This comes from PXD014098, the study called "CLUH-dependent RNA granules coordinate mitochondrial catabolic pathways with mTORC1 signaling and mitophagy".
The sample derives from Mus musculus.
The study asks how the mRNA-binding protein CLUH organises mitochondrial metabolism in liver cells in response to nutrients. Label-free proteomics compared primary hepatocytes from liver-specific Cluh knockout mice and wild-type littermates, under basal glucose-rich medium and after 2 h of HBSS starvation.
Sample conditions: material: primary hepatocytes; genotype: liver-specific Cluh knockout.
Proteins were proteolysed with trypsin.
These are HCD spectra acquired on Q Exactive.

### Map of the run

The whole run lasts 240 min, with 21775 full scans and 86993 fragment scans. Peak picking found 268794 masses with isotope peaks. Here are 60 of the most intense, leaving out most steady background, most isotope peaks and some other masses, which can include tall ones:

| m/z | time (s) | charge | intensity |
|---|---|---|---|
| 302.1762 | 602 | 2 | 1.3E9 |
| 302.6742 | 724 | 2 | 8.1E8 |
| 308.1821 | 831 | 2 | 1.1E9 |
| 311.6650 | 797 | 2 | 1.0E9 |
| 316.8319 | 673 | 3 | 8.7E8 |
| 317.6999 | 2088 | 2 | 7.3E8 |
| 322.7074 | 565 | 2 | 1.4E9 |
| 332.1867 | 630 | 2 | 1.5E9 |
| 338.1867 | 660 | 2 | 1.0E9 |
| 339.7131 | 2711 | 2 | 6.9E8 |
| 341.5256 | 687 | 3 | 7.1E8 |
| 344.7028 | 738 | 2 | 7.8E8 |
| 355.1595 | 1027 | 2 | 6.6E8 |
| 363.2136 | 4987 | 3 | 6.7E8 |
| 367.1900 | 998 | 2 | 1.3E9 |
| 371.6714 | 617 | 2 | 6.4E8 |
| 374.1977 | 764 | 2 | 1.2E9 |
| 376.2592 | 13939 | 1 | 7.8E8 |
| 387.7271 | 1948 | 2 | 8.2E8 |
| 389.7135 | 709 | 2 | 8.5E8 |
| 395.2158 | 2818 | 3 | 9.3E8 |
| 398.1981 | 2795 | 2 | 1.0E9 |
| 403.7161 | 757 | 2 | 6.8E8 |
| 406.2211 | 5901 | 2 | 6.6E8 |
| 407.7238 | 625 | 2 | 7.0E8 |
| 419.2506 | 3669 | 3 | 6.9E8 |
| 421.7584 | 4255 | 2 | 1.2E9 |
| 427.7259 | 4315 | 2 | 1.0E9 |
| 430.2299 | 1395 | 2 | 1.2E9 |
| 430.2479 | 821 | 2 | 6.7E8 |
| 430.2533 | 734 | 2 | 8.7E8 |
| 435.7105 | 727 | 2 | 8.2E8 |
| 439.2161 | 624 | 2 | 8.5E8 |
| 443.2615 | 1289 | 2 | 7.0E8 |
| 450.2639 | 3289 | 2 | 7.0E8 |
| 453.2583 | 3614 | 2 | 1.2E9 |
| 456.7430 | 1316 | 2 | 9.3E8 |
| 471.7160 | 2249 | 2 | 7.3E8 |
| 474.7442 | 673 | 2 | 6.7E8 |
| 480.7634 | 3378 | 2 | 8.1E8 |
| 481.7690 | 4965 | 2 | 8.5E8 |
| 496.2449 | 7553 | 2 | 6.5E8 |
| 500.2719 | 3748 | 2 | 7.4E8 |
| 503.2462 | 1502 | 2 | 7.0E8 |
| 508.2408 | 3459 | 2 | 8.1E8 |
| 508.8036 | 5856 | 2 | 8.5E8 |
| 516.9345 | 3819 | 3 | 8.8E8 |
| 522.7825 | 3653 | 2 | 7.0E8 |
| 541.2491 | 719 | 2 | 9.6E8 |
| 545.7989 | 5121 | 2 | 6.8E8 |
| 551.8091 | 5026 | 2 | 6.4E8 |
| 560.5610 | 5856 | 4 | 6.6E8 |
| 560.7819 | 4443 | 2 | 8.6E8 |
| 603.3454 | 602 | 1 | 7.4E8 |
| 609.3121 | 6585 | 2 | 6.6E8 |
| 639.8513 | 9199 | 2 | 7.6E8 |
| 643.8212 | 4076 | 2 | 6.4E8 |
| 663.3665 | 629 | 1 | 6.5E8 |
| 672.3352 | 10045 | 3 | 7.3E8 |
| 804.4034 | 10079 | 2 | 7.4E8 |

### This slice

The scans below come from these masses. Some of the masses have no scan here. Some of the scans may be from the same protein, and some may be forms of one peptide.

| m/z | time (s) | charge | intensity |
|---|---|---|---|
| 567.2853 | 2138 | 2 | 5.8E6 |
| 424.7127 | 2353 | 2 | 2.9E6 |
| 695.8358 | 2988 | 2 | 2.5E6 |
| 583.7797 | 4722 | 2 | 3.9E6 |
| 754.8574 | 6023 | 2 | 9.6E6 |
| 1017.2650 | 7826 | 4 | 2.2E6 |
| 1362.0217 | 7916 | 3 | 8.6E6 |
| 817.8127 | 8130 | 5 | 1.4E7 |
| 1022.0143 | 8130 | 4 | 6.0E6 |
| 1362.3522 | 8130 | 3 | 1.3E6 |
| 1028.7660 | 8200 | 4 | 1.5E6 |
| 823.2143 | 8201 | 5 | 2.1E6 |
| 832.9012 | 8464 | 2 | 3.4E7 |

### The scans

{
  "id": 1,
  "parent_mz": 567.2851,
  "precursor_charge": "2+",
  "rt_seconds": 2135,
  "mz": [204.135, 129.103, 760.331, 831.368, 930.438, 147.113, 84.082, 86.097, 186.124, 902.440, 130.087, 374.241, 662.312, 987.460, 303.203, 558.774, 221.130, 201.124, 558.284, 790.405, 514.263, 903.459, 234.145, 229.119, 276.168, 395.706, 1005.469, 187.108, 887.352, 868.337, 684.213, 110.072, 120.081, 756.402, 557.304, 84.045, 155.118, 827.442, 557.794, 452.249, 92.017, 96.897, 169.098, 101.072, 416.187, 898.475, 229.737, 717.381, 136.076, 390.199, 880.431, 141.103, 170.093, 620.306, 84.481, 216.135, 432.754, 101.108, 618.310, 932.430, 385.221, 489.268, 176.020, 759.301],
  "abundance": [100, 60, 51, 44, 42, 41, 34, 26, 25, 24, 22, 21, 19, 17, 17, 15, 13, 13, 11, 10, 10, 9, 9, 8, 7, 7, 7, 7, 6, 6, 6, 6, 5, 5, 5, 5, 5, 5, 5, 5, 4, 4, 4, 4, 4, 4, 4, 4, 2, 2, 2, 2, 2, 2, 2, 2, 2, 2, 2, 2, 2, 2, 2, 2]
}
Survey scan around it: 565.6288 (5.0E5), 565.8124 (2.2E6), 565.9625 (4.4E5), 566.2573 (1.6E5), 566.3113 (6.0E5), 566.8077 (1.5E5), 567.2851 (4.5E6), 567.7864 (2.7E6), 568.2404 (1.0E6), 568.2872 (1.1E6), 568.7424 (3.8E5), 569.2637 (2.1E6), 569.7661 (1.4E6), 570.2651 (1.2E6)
Ion assignments: {"y1 +K": 147.113, "y2 +G": 204.135, "y3 +V": 303.203, "y4 +A": 374.241, "y5 +D": 489.268, "y6 +M": 620.306, "b3 +REV": 385.221, "b4 +E": 514.263, "b6 +MD": 760.331, "b7 +A": 831.368, "b7++": 416.187, "b8 +V": 930.438, "b9 +G": 987.460, "y1-H2O": 129.103, "y1-NH3": 130.087, "y2-H2O": 186.124, "y2-NH3": 187.108, "a8": 902.440, "precursor-H2O++": 558.284, "precursor-NH3++": 558.774, "internal EV-CO": 201.124, "internal EV": 229.119, "imm E-H2O": 84.045, "imm K-NH3": 84.082, "imm K": 101.108}
ID: REVEMDAVGK
How sure: 0.99
Protein: Carbamoyl-phosphate synthase [ammonia], mitochondrial (Cps1, Q8C196)

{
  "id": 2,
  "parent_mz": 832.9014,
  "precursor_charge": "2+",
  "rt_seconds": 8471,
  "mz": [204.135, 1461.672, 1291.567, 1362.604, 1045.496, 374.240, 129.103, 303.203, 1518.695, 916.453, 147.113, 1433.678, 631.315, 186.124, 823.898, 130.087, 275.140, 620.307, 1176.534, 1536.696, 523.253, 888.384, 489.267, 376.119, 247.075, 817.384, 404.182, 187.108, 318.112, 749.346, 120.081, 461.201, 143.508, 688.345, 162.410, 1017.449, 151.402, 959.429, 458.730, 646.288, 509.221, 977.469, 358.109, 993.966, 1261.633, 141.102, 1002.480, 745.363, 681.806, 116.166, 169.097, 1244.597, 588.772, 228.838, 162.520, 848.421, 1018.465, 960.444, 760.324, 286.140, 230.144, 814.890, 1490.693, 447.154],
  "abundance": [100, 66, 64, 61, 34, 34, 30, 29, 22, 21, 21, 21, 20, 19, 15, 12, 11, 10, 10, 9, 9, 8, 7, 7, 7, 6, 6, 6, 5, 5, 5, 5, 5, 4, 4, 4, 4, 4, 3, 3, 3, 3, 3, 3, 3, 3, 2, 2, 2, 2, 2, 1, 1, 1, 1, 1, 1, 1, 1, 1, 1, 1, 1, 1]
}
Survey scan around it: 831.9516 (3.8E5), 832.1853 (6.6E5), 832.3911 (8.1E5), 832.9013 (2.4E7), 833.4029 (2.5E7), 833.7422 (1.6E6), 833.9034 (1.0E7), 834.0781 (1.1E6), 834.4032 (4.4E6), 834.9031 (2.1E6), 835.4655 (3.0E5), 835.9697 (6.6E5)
Against scan 1, the neutral mass is about 531.23 Da heavier. Recurring here: scan 1's y1, y2, y3, y4, y5 and y6. Shifted by that mass, divided by the ion's charge: that scan's b3 to 916.453 (b8 here), b4 to 1045.496 (b9 here), b6 to 1291.567 (b11 here), b7 to 1362.604 (b12 here), b7++ to 681.806 (b12++ here).
Ion assignments: {"y1 +K": 147.113, "y2 +G": 204.135, "y3 +V": 303.203, "y4 +A": 374.240, "y5 +D": 489.267, "y6 +M": 620.307, "y7 +E": 749.346, "y8 +V": 848.421, "y9 +E": 977.469, "y12 +GAR": 1261.633, "y12++": 631.315, "b2 +[Formyl]-FV": 275.140, "b3 +E": 404.182, "b4 +G": 461.201, "b6 +AR": 688.345, "b7 +E": 817.384, "b8 +V": 916.453, "b8++": 458.730, "b9 +E": 1045.496, "b9++": 523.253, "b10 +M": 1176.534, "b10++": 588.772, "b11 +D": 1291.567, "b11++": 646.288, "b12 +A": 1362.604, "b12++": 681.806, "b13 +V": 1461.672, "b14 +G": 1518.695, "y1-H2O": 129.103, "y1-NH3": 130.087, "y2-H2O": 186.124, "y2-NH3": 187.108, "y9-NH3": 960.444, "y12-NH3": 1244.597, "a13": 1433.678, "a14": 1490.693, "precursor-H2O++": 823.898, "internal MD": 247.075, "internal VEG": 286.140, "internal MDA": 318.112, "internal EMD-H2O": 358.109, "internal EMD": 376.119, "internal EMDA": 447.154, "imm F": 120.081}
ID: [Formyl]-FVEGAREVEMDAVGK
How sure: 0.85
Protein: Carbamoyl-phosphate synthase [ammonia], mitochondrial (Cps1, Q8C196)

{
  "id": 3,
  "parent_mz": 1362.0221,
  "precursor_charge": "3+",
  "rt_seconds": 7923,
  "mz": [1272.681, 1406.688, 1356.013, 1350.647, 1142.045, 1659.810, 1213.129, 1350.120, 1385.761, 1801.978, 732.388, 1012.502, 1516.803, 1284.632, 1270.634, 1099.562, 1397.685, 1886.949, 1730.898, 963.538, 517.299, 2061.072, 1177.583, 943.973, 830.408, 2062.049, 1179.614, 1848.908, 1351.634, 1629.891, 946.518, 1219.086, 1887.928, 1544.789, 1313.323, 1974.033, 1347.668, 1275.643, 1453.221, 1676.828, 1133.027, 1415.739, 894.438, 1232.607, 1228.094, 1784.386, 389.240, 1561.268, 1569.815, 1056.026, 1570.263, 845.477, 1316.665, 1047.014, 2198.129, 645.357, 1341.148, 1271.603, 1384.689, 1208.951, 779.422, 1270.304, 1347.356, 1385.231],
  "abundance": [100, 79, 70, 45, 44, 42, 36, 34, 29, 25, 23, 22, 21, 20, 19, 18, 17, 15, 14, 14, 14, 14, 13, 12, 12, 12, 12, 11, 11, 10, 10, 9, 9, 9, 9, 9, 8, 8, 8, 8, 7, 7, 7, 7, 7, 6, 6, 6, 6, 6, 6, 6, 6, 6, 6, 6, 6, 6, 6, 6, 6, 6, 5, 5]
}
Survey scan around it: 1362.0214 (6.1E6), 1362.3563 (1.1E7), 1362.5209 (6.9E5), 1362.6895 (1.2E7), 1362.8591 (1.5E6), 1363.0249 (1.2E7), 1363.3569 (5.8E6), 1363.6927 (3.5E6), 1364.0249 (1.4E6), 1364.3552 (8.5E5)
Ion assignments: {"y3 +IEK": 389.240, "y5 +GA": 517.299, "y6 +Q": 645.357, "y7 +S": 732.388, "y8 +I": 845.477, "y9 +T": 946.518, "y12 +PTQ": 1272.681, "y13 +L": 1385.761, "y14 +M": 1516.803, "y15 +L": 1629.891, "y17 +AT": 1801.978, "y19 +GD": 1974.033, "y20 +S": 2061.072, "y21 +H": 2198.129, "y21++": 1099.562, "y24++ +AGV": 1213.129, "y25++ +D": 1270.634, "y27++ +VE": 1384.689, "y28++ +H": 1453.221, "y30++ +SE": 1561.268, "b7": 779.422, "b9 +AI": 963.538, "b11 +SE": 1179.614, "b12 +H": 1316.665, "b13 +V": 1415.739, "b14 +E": 1544.789, "b15 +D": 1659.810, "b15++": 830.408, "b17++ +AG": 894.438, "b18 +V": 1886.949, "b18++": 943.973, "b19++ +H": 1012.502, "b20++ +S": 1056.026, "b22++ +GD": 1142.045, "b24++ +AT": 1228.094, "b25++ +L": 1284.632, "b27++ +ML": 1406.688, "b32++": 1676.828, "b34++ +SQ": 1784.386, "b20-H2O++": 1047.014, "b22-H2O++": 1133.027, "b24-H2O++": 1219.086, "b26-H2O++": 1341.148, "b27-H2O++": 1397.685, "precursor-H2O+++": 1356.013}
ID: EGRVISHAISEHVEDAGVHSGDATLMLPTQTISQGAIEK
How sure: 0.98
Protein: Carbamoyl-phosphate synthase [ammonia], mitochondrial (Cps1, Q8C196)

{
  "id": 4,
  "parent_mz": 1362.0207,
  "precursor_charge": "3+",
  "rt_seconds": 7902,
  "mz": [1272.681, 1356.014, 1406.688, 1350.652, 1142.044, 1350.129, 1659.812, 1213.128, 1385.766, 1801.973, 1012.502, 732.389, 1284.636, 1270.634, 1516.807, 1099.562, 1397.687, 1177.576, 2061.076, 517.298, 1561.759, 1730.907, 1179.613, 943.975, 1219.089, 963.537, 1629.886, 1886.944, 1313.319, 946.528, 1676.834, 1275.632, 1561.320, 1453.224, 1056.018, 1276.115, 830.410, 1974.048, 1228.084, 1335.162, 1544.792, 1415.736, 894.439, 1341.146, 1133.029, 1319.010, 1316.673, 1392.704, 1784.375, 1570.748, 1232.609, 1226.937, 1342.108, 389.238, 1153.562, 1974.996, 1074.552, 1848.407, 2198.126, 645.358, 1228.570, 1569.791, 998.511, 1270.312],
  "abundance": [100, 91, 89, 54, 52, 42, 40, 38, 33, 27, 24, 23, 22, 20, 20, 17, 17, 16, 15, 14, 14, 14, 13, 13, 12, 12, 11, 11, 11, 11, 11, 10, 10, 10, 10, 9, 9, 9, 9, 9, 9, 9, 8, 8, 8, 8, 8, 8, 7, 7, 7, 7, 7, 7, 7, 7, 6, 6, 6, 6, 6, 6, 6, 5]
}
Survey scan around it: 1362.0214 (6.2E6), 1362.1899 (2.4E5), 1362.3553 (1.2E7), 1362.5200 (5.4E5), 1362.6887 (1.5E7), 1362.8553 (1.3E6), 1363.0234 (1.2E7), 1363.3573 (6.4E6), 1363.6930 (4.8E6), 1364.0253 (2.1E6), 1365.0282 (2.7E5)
The same precursor as scan 3 and at about the same time. Recurring here: scan 3's y15, y17, y20, y21, y21++, y24++, y25++ and y28++.
Ion assignments: {"y3 +IEK": 389.238, "y5 +GA": 517.298, "y6 +Q": 645.358, "y7 +S": 732.389, "y9 +TI": 946.528, "y12 +PTQ": 1272.681, "y13 +L": 1385.766, "y14 +M": 1516.807, "y15 +L": 1629.886, "y17 +AT": 1801.973, "y20 +SGD": 2061.076, "y21 +H": 2198.126, "y21++": 1099.562, "y24++ +AGV": 1213.128, "y25++ +D": 1270.634, "y26++ +E": 1335.162, "y28++ +HV": 1453.224, "y38+++": 1319.010, "b9": 963.537, "b11 +SE": 1179.613, "b12 +H": 1316.673, "b13 +V": 1415.736, "b14 +E": 1544.792, "b15 +D": 1659.812, "b15++": 830.410, "b17++ +AG": 894.439, "b18 +V": 1886.944, "b18++": 943.975, "b19++ +H": 1012.502, "b20++ +S": 1056.018, "b22++ +GD": 1142.044, "b24++ +AT": 1228.084, "b25++ +L": 1284.636, "b27++ +ML": 1406.688, "b32++": 1676.834, "b34++ +SQ": 1784.375, "b36++ +GA": 1848.407, "b22-H2O++": 1133.029, "b24-H2O++": 1219.089, "b25-H2O++": 1275.632, "b25-NH3++": 1276.115, "b26-H2O++": 1341.146, "b27-H2O++": 1397.687, "precursor-H2O+++": 1356.014}
ID: EGRVISHAISEHVEDAGVHSGDATLMLPTQTISQGAIEK
How sure: 0.98
Protein: Carbamoyl-phosphate synthase [ammonia], mitochondrial (Cps1, Q8C196)

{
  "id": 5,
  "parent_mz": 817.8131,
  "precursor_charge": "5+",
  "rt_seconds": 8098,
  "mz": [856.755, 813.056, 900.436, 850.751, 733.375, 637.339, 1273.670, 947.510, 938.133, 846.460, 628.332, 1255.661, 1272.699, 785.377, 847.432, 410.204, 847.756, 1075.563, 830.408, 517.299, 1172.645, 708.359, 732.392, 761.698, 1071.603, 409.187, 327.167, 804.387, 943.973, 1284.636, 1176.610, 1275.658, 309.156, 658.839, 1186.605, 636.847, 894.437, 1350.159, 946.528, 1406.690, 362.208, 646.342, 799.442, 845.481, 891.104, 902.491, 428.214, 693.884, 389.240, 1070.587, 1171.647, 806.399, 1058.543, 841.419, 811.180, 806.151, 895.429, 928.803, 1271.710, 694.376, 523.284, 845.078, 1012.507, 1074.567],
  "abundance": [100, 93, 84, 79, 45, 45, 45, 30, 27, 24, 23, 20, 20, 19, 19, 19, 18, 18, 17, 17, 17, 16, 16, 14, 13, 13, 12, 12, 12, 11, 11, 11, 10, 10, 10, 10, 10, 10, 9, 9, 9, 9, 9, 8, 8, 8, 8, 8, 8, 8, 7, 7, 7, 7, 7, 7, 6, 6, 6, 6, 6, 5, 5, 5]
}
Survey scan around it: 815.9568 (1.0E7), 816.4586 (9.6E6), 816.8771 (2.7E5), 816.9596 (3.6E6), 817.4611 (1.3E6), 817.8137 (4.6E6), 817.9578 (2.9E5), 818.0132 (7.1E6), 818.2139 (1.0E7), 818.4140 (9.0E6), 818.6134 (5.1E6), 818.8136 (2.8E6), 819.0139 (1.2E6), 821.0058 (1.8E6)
Compared with scan 3, this peptide measures about 0.98 Da heavier. Recurring here: scan 3's b15++, b17++, b18++, b19++, b25++, b27++, y3 and y5. Shifted by that mass: that scan's y6 to 646.342, y7 to 733.375, y8 to 846.460, y9 to 947.510, y12 to 1273.670.
Ion assignments: {"y3 +IEK": 389.240, "y5 +GA": 517.299, "y6 +Q[Deamidated]": 646.342, "y7 +S": 733.375, "y8 +I": 846.460, "y9 +T": 947.510, "y10 +Q": 1075.563, "y11 +T": 1176.610, "y12 +P": 1273.670, "y12++": 637.339, "y13++ +L": 693.884, "y25+++": 847.756, "b12++": 658.839, "b15++ +VED": 830.408, "b17++ +AG": 894.437, "b18++ +V": 943.973, "b19++ +H": 1012.507, "b22+++ +SGD": 761.698, "b23+++ +A": 785.377, "b25++ +TL": 1284.636, "b25+++": 856.755, "b26++ +M": 1350.159, "b26+++": 900.436, "b27++ +L": 1406.690, "b27+++": 938.133, "y6-H2O": 628.332, "y10-NH3": 1058.543, "y12-H2O": 1255.661, "internal PTQ-H2O": 309.156, "internal PTQ": 327.167, "internal PTQT": 428.214}
ID: EGRVISHAISEHVEDAGVHSGDATLMLPTQTISQ[Deamidated]GAIEK
How sure: 0.98
Protein: Carbamoyl-phosphate synthase [ammonia], mitochondrial (Cps1, Q8C196)

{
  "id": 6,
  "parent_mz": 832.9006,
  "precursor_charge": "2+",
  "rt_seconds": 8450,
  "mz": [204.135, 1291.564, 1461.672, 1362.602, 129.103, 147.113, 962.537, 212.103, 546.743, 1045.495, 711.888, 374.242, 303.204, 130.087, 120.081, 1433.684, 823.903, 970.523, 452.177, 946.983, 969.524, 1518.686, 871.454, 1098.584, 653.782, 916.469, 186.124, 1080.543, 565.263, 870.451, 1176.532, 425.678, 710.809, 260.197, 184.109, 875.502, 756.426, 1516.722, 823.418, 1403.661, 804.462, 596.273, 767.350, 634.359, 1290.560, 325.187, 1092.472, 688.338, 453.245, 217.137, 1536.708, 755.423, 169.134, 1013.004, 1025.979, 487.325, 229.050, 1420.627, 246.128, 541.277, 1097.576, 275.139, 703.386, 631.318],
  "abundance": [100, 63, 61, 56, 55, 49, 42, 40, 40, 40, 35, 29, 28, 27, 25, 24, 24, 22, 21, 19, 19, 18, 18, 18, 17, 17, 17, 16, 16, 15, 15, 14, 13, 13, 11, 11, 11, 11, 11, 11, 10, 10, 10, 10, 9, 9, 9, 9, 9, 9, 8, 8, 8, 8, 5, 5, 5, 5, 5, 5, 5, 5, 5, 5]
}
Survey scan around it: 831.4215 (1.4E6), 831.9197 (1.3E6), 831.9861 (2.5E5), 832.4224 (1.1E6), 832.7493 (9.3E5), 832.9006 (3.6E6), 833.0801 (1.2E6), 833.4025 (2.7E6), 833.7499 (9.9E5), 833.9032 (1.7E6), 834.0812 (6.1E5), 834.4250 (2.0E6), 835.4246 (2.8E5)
Same precursor as scan 2 and at about the same time. The peaks in common include that scan's b12, b13, b14, y1, y2, y3, y4 and y12++.
Ion assignments: {"y1 +K": 147.113, "y2 +G": 204.135, "y3 +V": 303.204, "y4 +A": 374.242, "y12++": 631.318, "b2 +[Formyl]-FV": 275.139, "b6": 688.338, "b9 +EVE": 1045.495, "b10 +M": 1176.532, "b11 +D": 1291.564, "b12 +A": 1362.602, "b13 +V": 1461.672, "b14 +G": 1518.686, "y1-H2O": 129.103, "y1-NH3": 130.087, "y2-H2O": 186.124, "a13": 1433.684, "precursor-H2O++": 823.903, "imm F": 120.081}
ID: [Formyl]-FVEGAREVEMDAVGK
How sure: 0.75
Protein: Carbamoyl-phosphate synthase [ammonia], mitochondrial (Cps1, Q8C196), if the peptide is right

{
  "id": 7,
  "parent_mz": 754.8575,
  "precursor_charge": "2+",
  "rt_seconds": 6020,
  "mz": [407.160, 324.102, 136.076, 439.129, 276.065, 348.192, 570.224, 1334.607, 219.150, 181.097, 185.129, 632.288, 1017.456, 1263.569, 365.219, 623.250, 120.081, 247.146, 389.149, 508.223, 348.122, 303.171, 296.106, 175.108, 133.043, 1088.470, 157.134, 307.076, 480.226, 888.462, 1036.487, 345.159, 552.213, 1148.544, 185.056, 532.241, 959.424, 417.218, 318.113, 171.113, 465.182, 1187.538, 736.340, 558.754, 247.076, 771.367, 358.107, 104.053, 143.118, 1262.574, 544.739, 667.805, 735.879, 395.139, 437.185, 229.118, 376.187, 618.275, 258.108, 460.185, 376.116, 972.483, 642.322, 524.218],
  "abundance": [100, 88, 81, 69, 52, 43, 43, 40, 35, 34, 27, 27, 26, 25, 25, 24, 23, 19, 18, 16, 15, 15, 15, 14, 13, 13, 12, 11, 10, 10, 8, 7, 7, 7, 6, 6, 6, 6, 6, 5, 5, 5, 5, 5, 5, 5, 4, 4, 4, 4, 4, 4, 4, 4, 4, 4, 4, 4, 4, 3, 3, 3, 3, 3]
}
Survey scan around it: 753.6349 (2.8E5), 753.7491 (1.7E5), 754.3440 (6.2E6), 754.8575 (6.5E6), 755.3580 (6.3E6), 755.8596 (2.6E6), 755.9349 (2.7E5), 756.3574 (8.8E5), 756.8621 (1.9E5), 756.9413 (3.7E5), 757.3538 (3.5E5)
Ion assignments: {"y2 +VG": 175.108, "y12": 1262.574, "b2 +FV": 247.146, "b3 +E": 376.187, "b8": 888.462, "b10 +EM": 1148.544, "b11 +D": 1263.569, "b11++": 632.288, "b12 +A": 1334.607, "b12++": 667.805, "y11-NH3++": 558.754, "a2": 219.150, "a3": 348.192, "internal EGA": 258.108, "internal MDA": 318.113, "internal EMD-H2O": 358.107, "internal EMD": 376.116, "imm M": 104.053, "imm F": 120.081}
ID: FVEGAREVEMDAVG
How sure: 0.75
Protein: Carbamoyl-phosphate synthase [ammonia], mitochondrial (Cps1, Q8C196), if the peptide is right

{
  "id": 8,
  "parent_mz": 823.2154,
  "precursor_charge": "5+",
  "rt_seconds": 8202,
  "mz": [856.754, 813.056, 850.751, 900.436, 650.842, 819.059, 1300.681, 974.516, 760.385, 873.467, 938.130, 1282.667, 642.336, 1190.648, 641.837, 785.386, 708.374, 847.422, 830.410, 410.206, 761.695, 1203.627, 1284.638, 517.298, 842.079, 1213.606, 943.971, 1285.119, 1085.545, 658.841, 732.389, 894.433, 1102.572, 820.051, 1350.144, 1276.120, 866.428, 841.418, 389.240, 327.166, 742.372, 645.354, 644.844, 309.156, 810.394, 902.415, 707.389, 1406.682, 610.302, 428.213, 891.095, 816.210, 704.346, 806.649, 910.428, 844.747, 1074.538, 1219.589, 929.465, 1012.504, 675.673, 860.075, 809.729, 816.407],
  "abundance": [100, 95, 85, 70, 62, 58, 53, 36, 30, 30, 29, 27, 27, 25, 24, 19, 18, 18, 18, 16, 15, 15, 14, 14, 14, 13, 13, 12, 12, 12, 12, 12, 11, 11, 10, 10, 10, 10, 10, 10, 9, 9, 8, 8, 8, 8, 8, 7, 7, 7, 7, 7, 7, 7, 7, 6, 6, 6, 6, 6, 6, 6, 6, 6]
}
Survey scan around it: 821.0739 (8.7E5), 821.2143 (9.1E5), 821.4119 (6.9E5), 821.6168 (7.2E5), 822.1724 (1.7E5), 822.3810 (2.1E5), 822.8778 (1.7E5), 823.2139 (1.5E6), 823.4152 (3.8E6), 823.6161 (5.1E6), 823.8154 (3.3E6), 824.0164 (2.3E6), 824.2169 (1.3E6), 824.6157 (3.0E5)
Compared with scan 3, this peptide measures about 28.00 Da heavier. The peaks in common include that scan's b17++, b18++, b19++, b25++, b27++, y3, y5 and y6. Shifted by that mass: that scan's y7 to 760.385, y8 to 873.467, y9 to 974.516, y12 to 1300.681.
Ion assignments: {"y3 +IEK": 389.240, "y5 +GA": 517.298, "y6 +Q": 645.354, "y7 +S[Formyl]": 760.385, "y8 +I": 873.467, "y9 +T": 974.516, "y10 +Q": 1102.572, "y11 +T": 1203.627, "y12 +P": 1300.681, "y12++": 650.842, "y13++ +L": 707.389, "b12++": 658.841, "b13++ +V": 708.374, "b15++ +ED": 830.410, "b17++ +AG": 894.433, "b18++ +V": 943.971, "b19++ +H": 1012.504, "b20+++ +S": 704.346, "b22+++ +GD": 761.695, "b23+++ +A": 785.386, "b24+++ +T": 819.059, "b25++ +L": 1284.638, "b25+++": 856.754, "b26++ +M": 1350.144, "b26+++": 900.436, "b27++ +L": 1406.682, "b27+++": 938.130, "y7-H2O": 742.372, "y10-NH3": 1085.545, "y12-H2O": 1282.667, "y12-H2O++": 641.837, "y12-NH3++": 642.336, "b24-NH3++": 1219.589, "b25-NH3++": 1276.120, "internal PTQ-H2O": 309.156, "internal PTQ": 327.166, "internal PTQT": 428.213}
ID: EGRVISHAISEHVEDAGVHSGDATLMLPTQTIS[Formyl]QGAIEK
How sure: 0.90
Protein: Carbamoyl-phosphate synthase [ammonia], mitochondrial (Cps1, Q8C196)

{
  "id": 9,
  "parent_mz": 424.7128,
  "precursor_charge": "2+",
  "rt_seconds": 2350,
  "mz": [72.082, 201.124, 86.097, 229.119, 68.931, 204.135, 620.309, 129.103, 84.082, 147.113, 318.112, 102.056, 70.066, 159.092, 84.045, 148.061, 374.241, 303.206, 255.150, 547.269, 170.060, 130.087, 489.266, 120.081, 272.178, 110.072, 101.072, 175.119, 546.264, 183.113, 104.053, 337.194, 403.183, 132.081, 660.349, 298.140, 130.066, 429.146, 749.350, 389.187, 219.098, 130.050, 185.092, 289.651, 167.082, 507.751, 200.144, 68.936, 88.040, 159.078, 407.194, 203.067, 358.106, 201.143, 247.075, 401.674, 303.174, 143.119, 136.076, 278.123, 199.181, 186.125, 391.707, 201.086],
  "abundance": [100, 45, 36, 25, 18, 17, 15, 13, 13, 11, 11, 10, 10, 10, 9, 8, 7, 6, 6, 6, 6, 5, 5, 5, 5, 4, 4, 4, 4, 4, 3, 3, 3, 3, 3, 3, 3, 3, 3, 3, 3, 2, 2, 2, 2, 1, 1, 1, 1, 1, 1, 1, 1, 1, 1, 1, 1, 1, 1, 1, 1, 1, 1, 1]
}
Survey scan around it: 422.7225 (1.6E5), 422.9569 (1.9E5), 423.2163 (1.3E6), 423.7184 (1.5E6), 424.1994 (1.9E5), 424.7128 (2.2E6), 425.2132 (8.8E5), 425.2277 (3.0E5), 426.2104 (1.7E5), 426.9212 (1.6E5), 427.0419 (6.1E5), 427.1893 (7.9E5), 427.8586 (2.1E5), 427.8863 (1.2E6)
Compared with scan 1, this peptide measures about 285.14 Da lighter. Recurring here: that scan's y1, y2, y3, y4, y5 and y6. Moved by the same mass: that scan's b4 to 229.119 (b2 here).
Ion assignments: {"y1 +K": 147.113, "y2 +G": 204.135, "y3 +V": 303.206, "y4 +A": 374.241, "y5 +D": 489.266, "y6 +M": 620.309, "y7 +E": 749.350, "b2 +VE": 229.119, "y1-H2O": 129.103, "y1-NH3": 130.087, "y2-H2O": 186.125, "a2": 201.124, "internal MD": 247.075, "internal MDA": 318.112, "imm V": 72.082, "imm E-H2O": 84.045, "imm K-NH3": 84.082, "imm D": 88.040, "imm E": 102.056, "imm M": 104.053}
ID: VEMDAVGK
How sure: 0.99
Protein: Carbamoyl-phosphate synthase [ammonia], mitochondrial (Cps1, Q8C196)

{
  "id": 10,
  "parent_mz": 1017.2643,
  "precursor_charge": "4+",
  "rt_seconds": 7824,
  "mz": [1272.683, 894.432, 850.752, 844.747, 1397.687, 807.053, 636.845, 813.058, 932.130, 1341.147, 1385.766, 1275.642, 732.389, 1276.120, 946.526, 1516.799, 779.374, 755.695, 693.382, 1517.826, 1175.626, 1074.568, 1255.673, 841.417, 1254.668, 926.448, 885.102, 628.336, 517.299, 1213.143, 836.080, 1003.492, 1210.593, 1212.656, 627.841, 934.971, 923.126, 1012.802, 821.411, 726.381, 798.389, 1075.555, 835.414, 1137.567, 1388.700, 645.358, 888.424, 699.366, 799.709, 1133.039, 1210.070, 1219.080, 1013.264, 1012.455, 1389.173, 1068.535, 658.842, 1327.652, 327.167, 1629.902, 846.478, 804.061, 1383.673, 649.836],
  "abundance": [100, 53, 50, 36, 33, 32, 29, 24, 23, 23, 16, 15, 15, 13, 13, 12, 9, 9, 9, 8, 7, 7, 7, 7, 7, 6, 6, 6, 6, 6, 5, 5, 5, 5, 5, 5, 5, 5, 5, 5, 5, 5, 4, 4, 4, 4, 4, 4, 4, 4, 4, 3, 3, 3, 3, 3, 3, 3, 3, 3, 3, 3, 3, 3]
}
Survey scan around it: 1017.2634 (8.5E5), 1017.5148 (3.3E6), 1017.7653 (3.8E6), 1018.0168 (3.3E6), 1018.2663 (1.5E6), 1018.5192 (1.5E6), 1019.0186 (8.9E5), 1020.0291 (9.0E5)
Ion assignments: {"y5": 517.299, "y6 +Q": 645.358, "y7 +S": 732.389, "y9 +TI": 946.526, "y11 +TQ": 1175.626, "y12 +P": 1272.683, "y12++": 636.845, "y13 +L": 1385.766, "y13++": 693.382, "y14 +M": 1516.799, "y15 +L": 1629.902, "b12++": 649.836, "b13++ +V": 699.366, "b15++ +ED": 821.411, "b18++ +AGV": 934.971, "b19++ +H": 1003.492, "b22++ +SGD": 1133.039, "b22+++": 755.695, "b23+++ +A": 779.374, "b24++ +T": 1219.080, "b24+++": 813.058, "b25+++ +L": 850.752, "b26++ +M": 1341.147, "b26+++": 894.432, "b27++ +L": 1397.687, "b27+++": 932.130, "y6-NH3": 628.336, "y12-H2O": 1254.668, "y12-H2O++": 627.841, "b18-NH3++": 926.448, "b24-H2O++": 1210.070, "b27-NH3++": 1389.173, "internal PTQ": 327.167, "y12-H2O isotope": 1255.673}
ID: EGRVIS[Dehydrated]HAISEHVEDAGVHSGDATLMLPTQTISQGAIEK
How sure: 0.10
Could also be: EGRVISHAIS[Dehydrated]EHVEDAGVHSGDATLMLPTQTISQGAIEK, 0.10; EGRVISHAISEHVED[Dehydrated]AGVHSGDATLMLPTQTISQGAIEK, 0.05; E[Dehydrated]GRVISHAISEHVEDAGVHSGDATLMLPTQTISQGAIEK, 0.05
The site of the modification is ambiguous.
Protein: Carbamoyl-phosphate synthase [ammonia], mitochondrial (Cps1, Q8C196), if the peptide is right

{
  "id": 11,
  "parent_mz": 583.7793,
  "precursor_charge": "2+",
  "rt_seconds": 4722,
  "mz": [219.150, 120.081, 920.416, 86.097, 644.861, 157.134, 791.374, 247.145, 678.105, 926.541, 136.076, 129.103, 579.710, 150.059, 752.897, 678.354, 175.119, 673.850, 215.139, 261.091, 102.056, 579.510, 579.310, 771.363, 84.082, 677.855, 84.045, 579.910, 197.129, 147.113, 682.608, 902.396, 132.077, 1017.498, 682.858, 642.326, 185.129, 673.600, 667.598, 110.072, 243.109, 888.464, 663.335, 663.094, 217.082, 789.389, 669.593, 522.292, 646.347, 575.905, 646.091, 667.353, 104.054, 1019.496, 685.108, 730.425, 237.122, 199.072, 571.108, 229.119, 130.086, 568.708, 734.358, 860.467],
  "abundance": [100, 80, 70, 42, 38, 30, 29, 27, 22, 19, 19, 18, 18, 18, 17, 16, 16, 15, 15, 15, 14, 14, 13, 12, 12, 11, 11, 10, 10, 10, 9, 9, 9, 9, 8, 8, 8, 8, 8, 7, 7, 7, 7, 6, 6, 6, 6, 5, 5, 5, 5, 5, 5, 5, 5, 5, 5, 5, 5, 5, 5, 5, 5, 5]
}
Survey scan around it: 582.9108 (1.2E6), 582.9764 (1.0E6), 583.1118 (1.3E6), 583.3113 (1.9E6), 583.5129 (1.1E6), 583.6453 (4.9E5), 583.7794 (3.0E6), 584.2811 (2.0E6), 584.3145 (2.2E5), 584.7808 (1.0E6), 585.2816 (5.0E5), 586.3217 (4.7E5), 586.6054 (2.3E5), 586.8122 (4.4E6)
Ion assignments: {"y1 +M": 150.059, "y6": 734.358, "y7 +G": 791.374, "y8 +E": 920.416, "y9 +V": 1019.496, "b2 +FV": 247.145, "b7": 789.389, "b8 +V": 888.464, "b9 +E": 1017.498, "y2-H2O": 261.091, "y8-H2O": 902.396, "a2": 219.150, "a8": 860.467, "internal VE": 229.119, "imm E-H2O": 84.045, "imm E": 102.056, "imm M": 104.054, "imm F": 120.081}
ID: FVEGAREVEM
How sure: 0.99
Protein: Carbamoyl-phosphate synthase [ammonia], mitochondrial (Cps1, Q8C196)

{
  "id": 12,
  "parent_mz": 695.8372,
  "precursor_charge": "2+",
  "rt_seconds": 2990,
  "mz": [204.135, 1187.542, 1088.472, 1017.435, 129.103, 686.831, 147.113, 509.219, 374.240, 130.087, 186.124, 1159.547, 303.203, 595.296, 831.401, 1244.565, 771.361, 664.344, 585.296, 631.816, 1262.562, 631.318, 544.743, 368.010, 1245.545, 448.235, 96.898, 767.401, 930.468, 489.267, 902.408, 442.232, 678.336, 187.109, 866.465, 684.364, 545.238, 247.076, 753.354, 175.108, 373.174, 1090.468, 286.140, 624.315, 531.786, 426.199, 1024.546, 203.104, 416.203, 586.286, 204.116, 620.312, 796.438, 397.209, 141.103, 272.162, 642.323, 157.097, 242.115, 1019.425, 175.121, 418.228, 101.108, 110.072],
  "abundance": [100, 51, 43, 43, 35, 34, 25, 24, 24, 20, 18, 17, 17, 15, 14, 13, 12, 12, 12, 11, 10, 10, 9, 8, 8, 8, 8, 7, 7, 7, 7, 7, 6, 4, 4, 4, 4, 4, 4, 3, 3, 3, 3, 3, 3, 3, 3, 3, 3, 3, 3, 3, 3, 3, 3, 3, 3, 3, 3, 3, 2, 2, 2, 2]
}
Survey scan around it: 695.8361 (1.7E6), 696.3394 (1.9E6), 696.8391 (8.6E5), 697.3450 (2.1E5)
Against scan 1, the neutral mass is about 257.10 Da heavier. Shared peaks include scan 1's y1, y2, y3, y4, y5 and y6. Moved by the same mass, divided by the ion's charge: scan 1's b3 to 642.323 (b6 here), b4 to 771.361 (b7 here), b6 to 1017.435 (b9 here), b7 to 1088.472 (b10 here), b7++ to 544.743 (b10++ here).
Ion assignments: {"y1 +K": 147.113, "y2 +G": 204.135, "y3 +V": 303.203, "y4 +A": 374.240, "y5 +D": 489.267, "y6 +M": 620.312, "y12++": 631.318, "b6": 642.323, "b7 +E": 771.361, "b8 +M": 902.408, "b9 +D": 1017.435, "b9++": 509.219, "b10 +A": 1088.472, "b10++": 544.743, "b11 +V": 1187.542, "b12 +G": 1244.565, "y1-H2O": 129.103, "y1-NH3": 130.087, "y2-H2O": 186.124, "y2-NH3": 187.109, "y8-NH3": 831.401, "y8-NH3++": 416.203, "b6-H2O": 624.315, "b7-H2O": 753.354, "a11": 1159.547, "precursor-H2O++": 686.831, "internal VG": 157.097, "internal MD": 247.076, "internal DAV": 286.140, "imm K": 101.108, "y12++ isotope": 631.816}
ID: EGAREVEMDAVGK
How sure: 0.99
Protein: Carbamoyl-phosphate synthase [ammonia], mitochondrial (Cps1, Q8C196)

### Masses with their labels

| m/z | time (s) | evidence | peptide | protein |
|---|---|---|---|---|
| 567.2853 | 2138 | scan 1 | REVEMDAVGK | Cps1 |
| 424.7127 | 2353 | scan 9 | VEMDAVGK | Cps1 |
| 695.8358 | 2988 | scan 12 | EGAREVEMDAVGK | Cps1 |
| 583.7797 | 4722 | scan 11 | FVEGAREVEM | Cps1 |
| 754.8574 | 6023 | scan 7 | FVEGAREVEMDAVG (uncertain) | Cps1, if the peptide is right |
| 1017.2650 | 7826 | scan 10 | EGRVIS[Dehydrated]HAISEHVEDAGVHSGDATLMLPTQTISQGAIEK (only a guess) | Cps1, if the peptide is right |
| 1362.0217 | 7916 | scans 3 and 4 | EGRVISHAISEHVEDAGVHSGDATLMLPTQTISQGAIEK | Cps1 |
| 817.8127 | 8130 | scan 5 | EGRVISHAISEHVEDAGVHSGDATLMLPTQTISQ[Deamidated]GAIEK | Cps1 |
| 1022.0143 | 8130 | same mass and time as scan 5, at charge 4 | EGRVISHAISEHVEDAGVHSGDATLMLPTQTISQ[Deamidated]GAIEK | Cps1 |
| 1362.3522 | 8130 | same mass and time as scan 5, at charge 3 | EGRVISHAISEHVEDAGVHSGDATLMLPTQTISQ[Deamidated]GAIEK | Cps1 |
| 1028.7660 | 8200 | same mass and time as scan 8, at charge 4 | EGRVISHAISEHVEDAGVHSGDATLMLPTQTIS[Formyl]QGAIEK | Cps1 |
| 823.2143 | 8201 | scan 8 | EGRVISHAISEHVEDAGVHSGDATLMLPTQTIS[Formyl]QGAIEK | Cps1 |
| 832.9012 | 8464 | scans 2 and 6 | [Formyl]-FVEGAREVEMDAVGK | Cps1 |

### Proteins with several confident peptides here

- Scans 1, 2, 3, 4, 5, 8, 9, 11 and 12: 6 peptides of Carbamoyl-phosphate synthase [ammonia], mitochondrial (Cps1, Q8C196). These scans cover residues 1169-1222 of its 1500 residues. Scans 6, 7 and 10 may belong here too.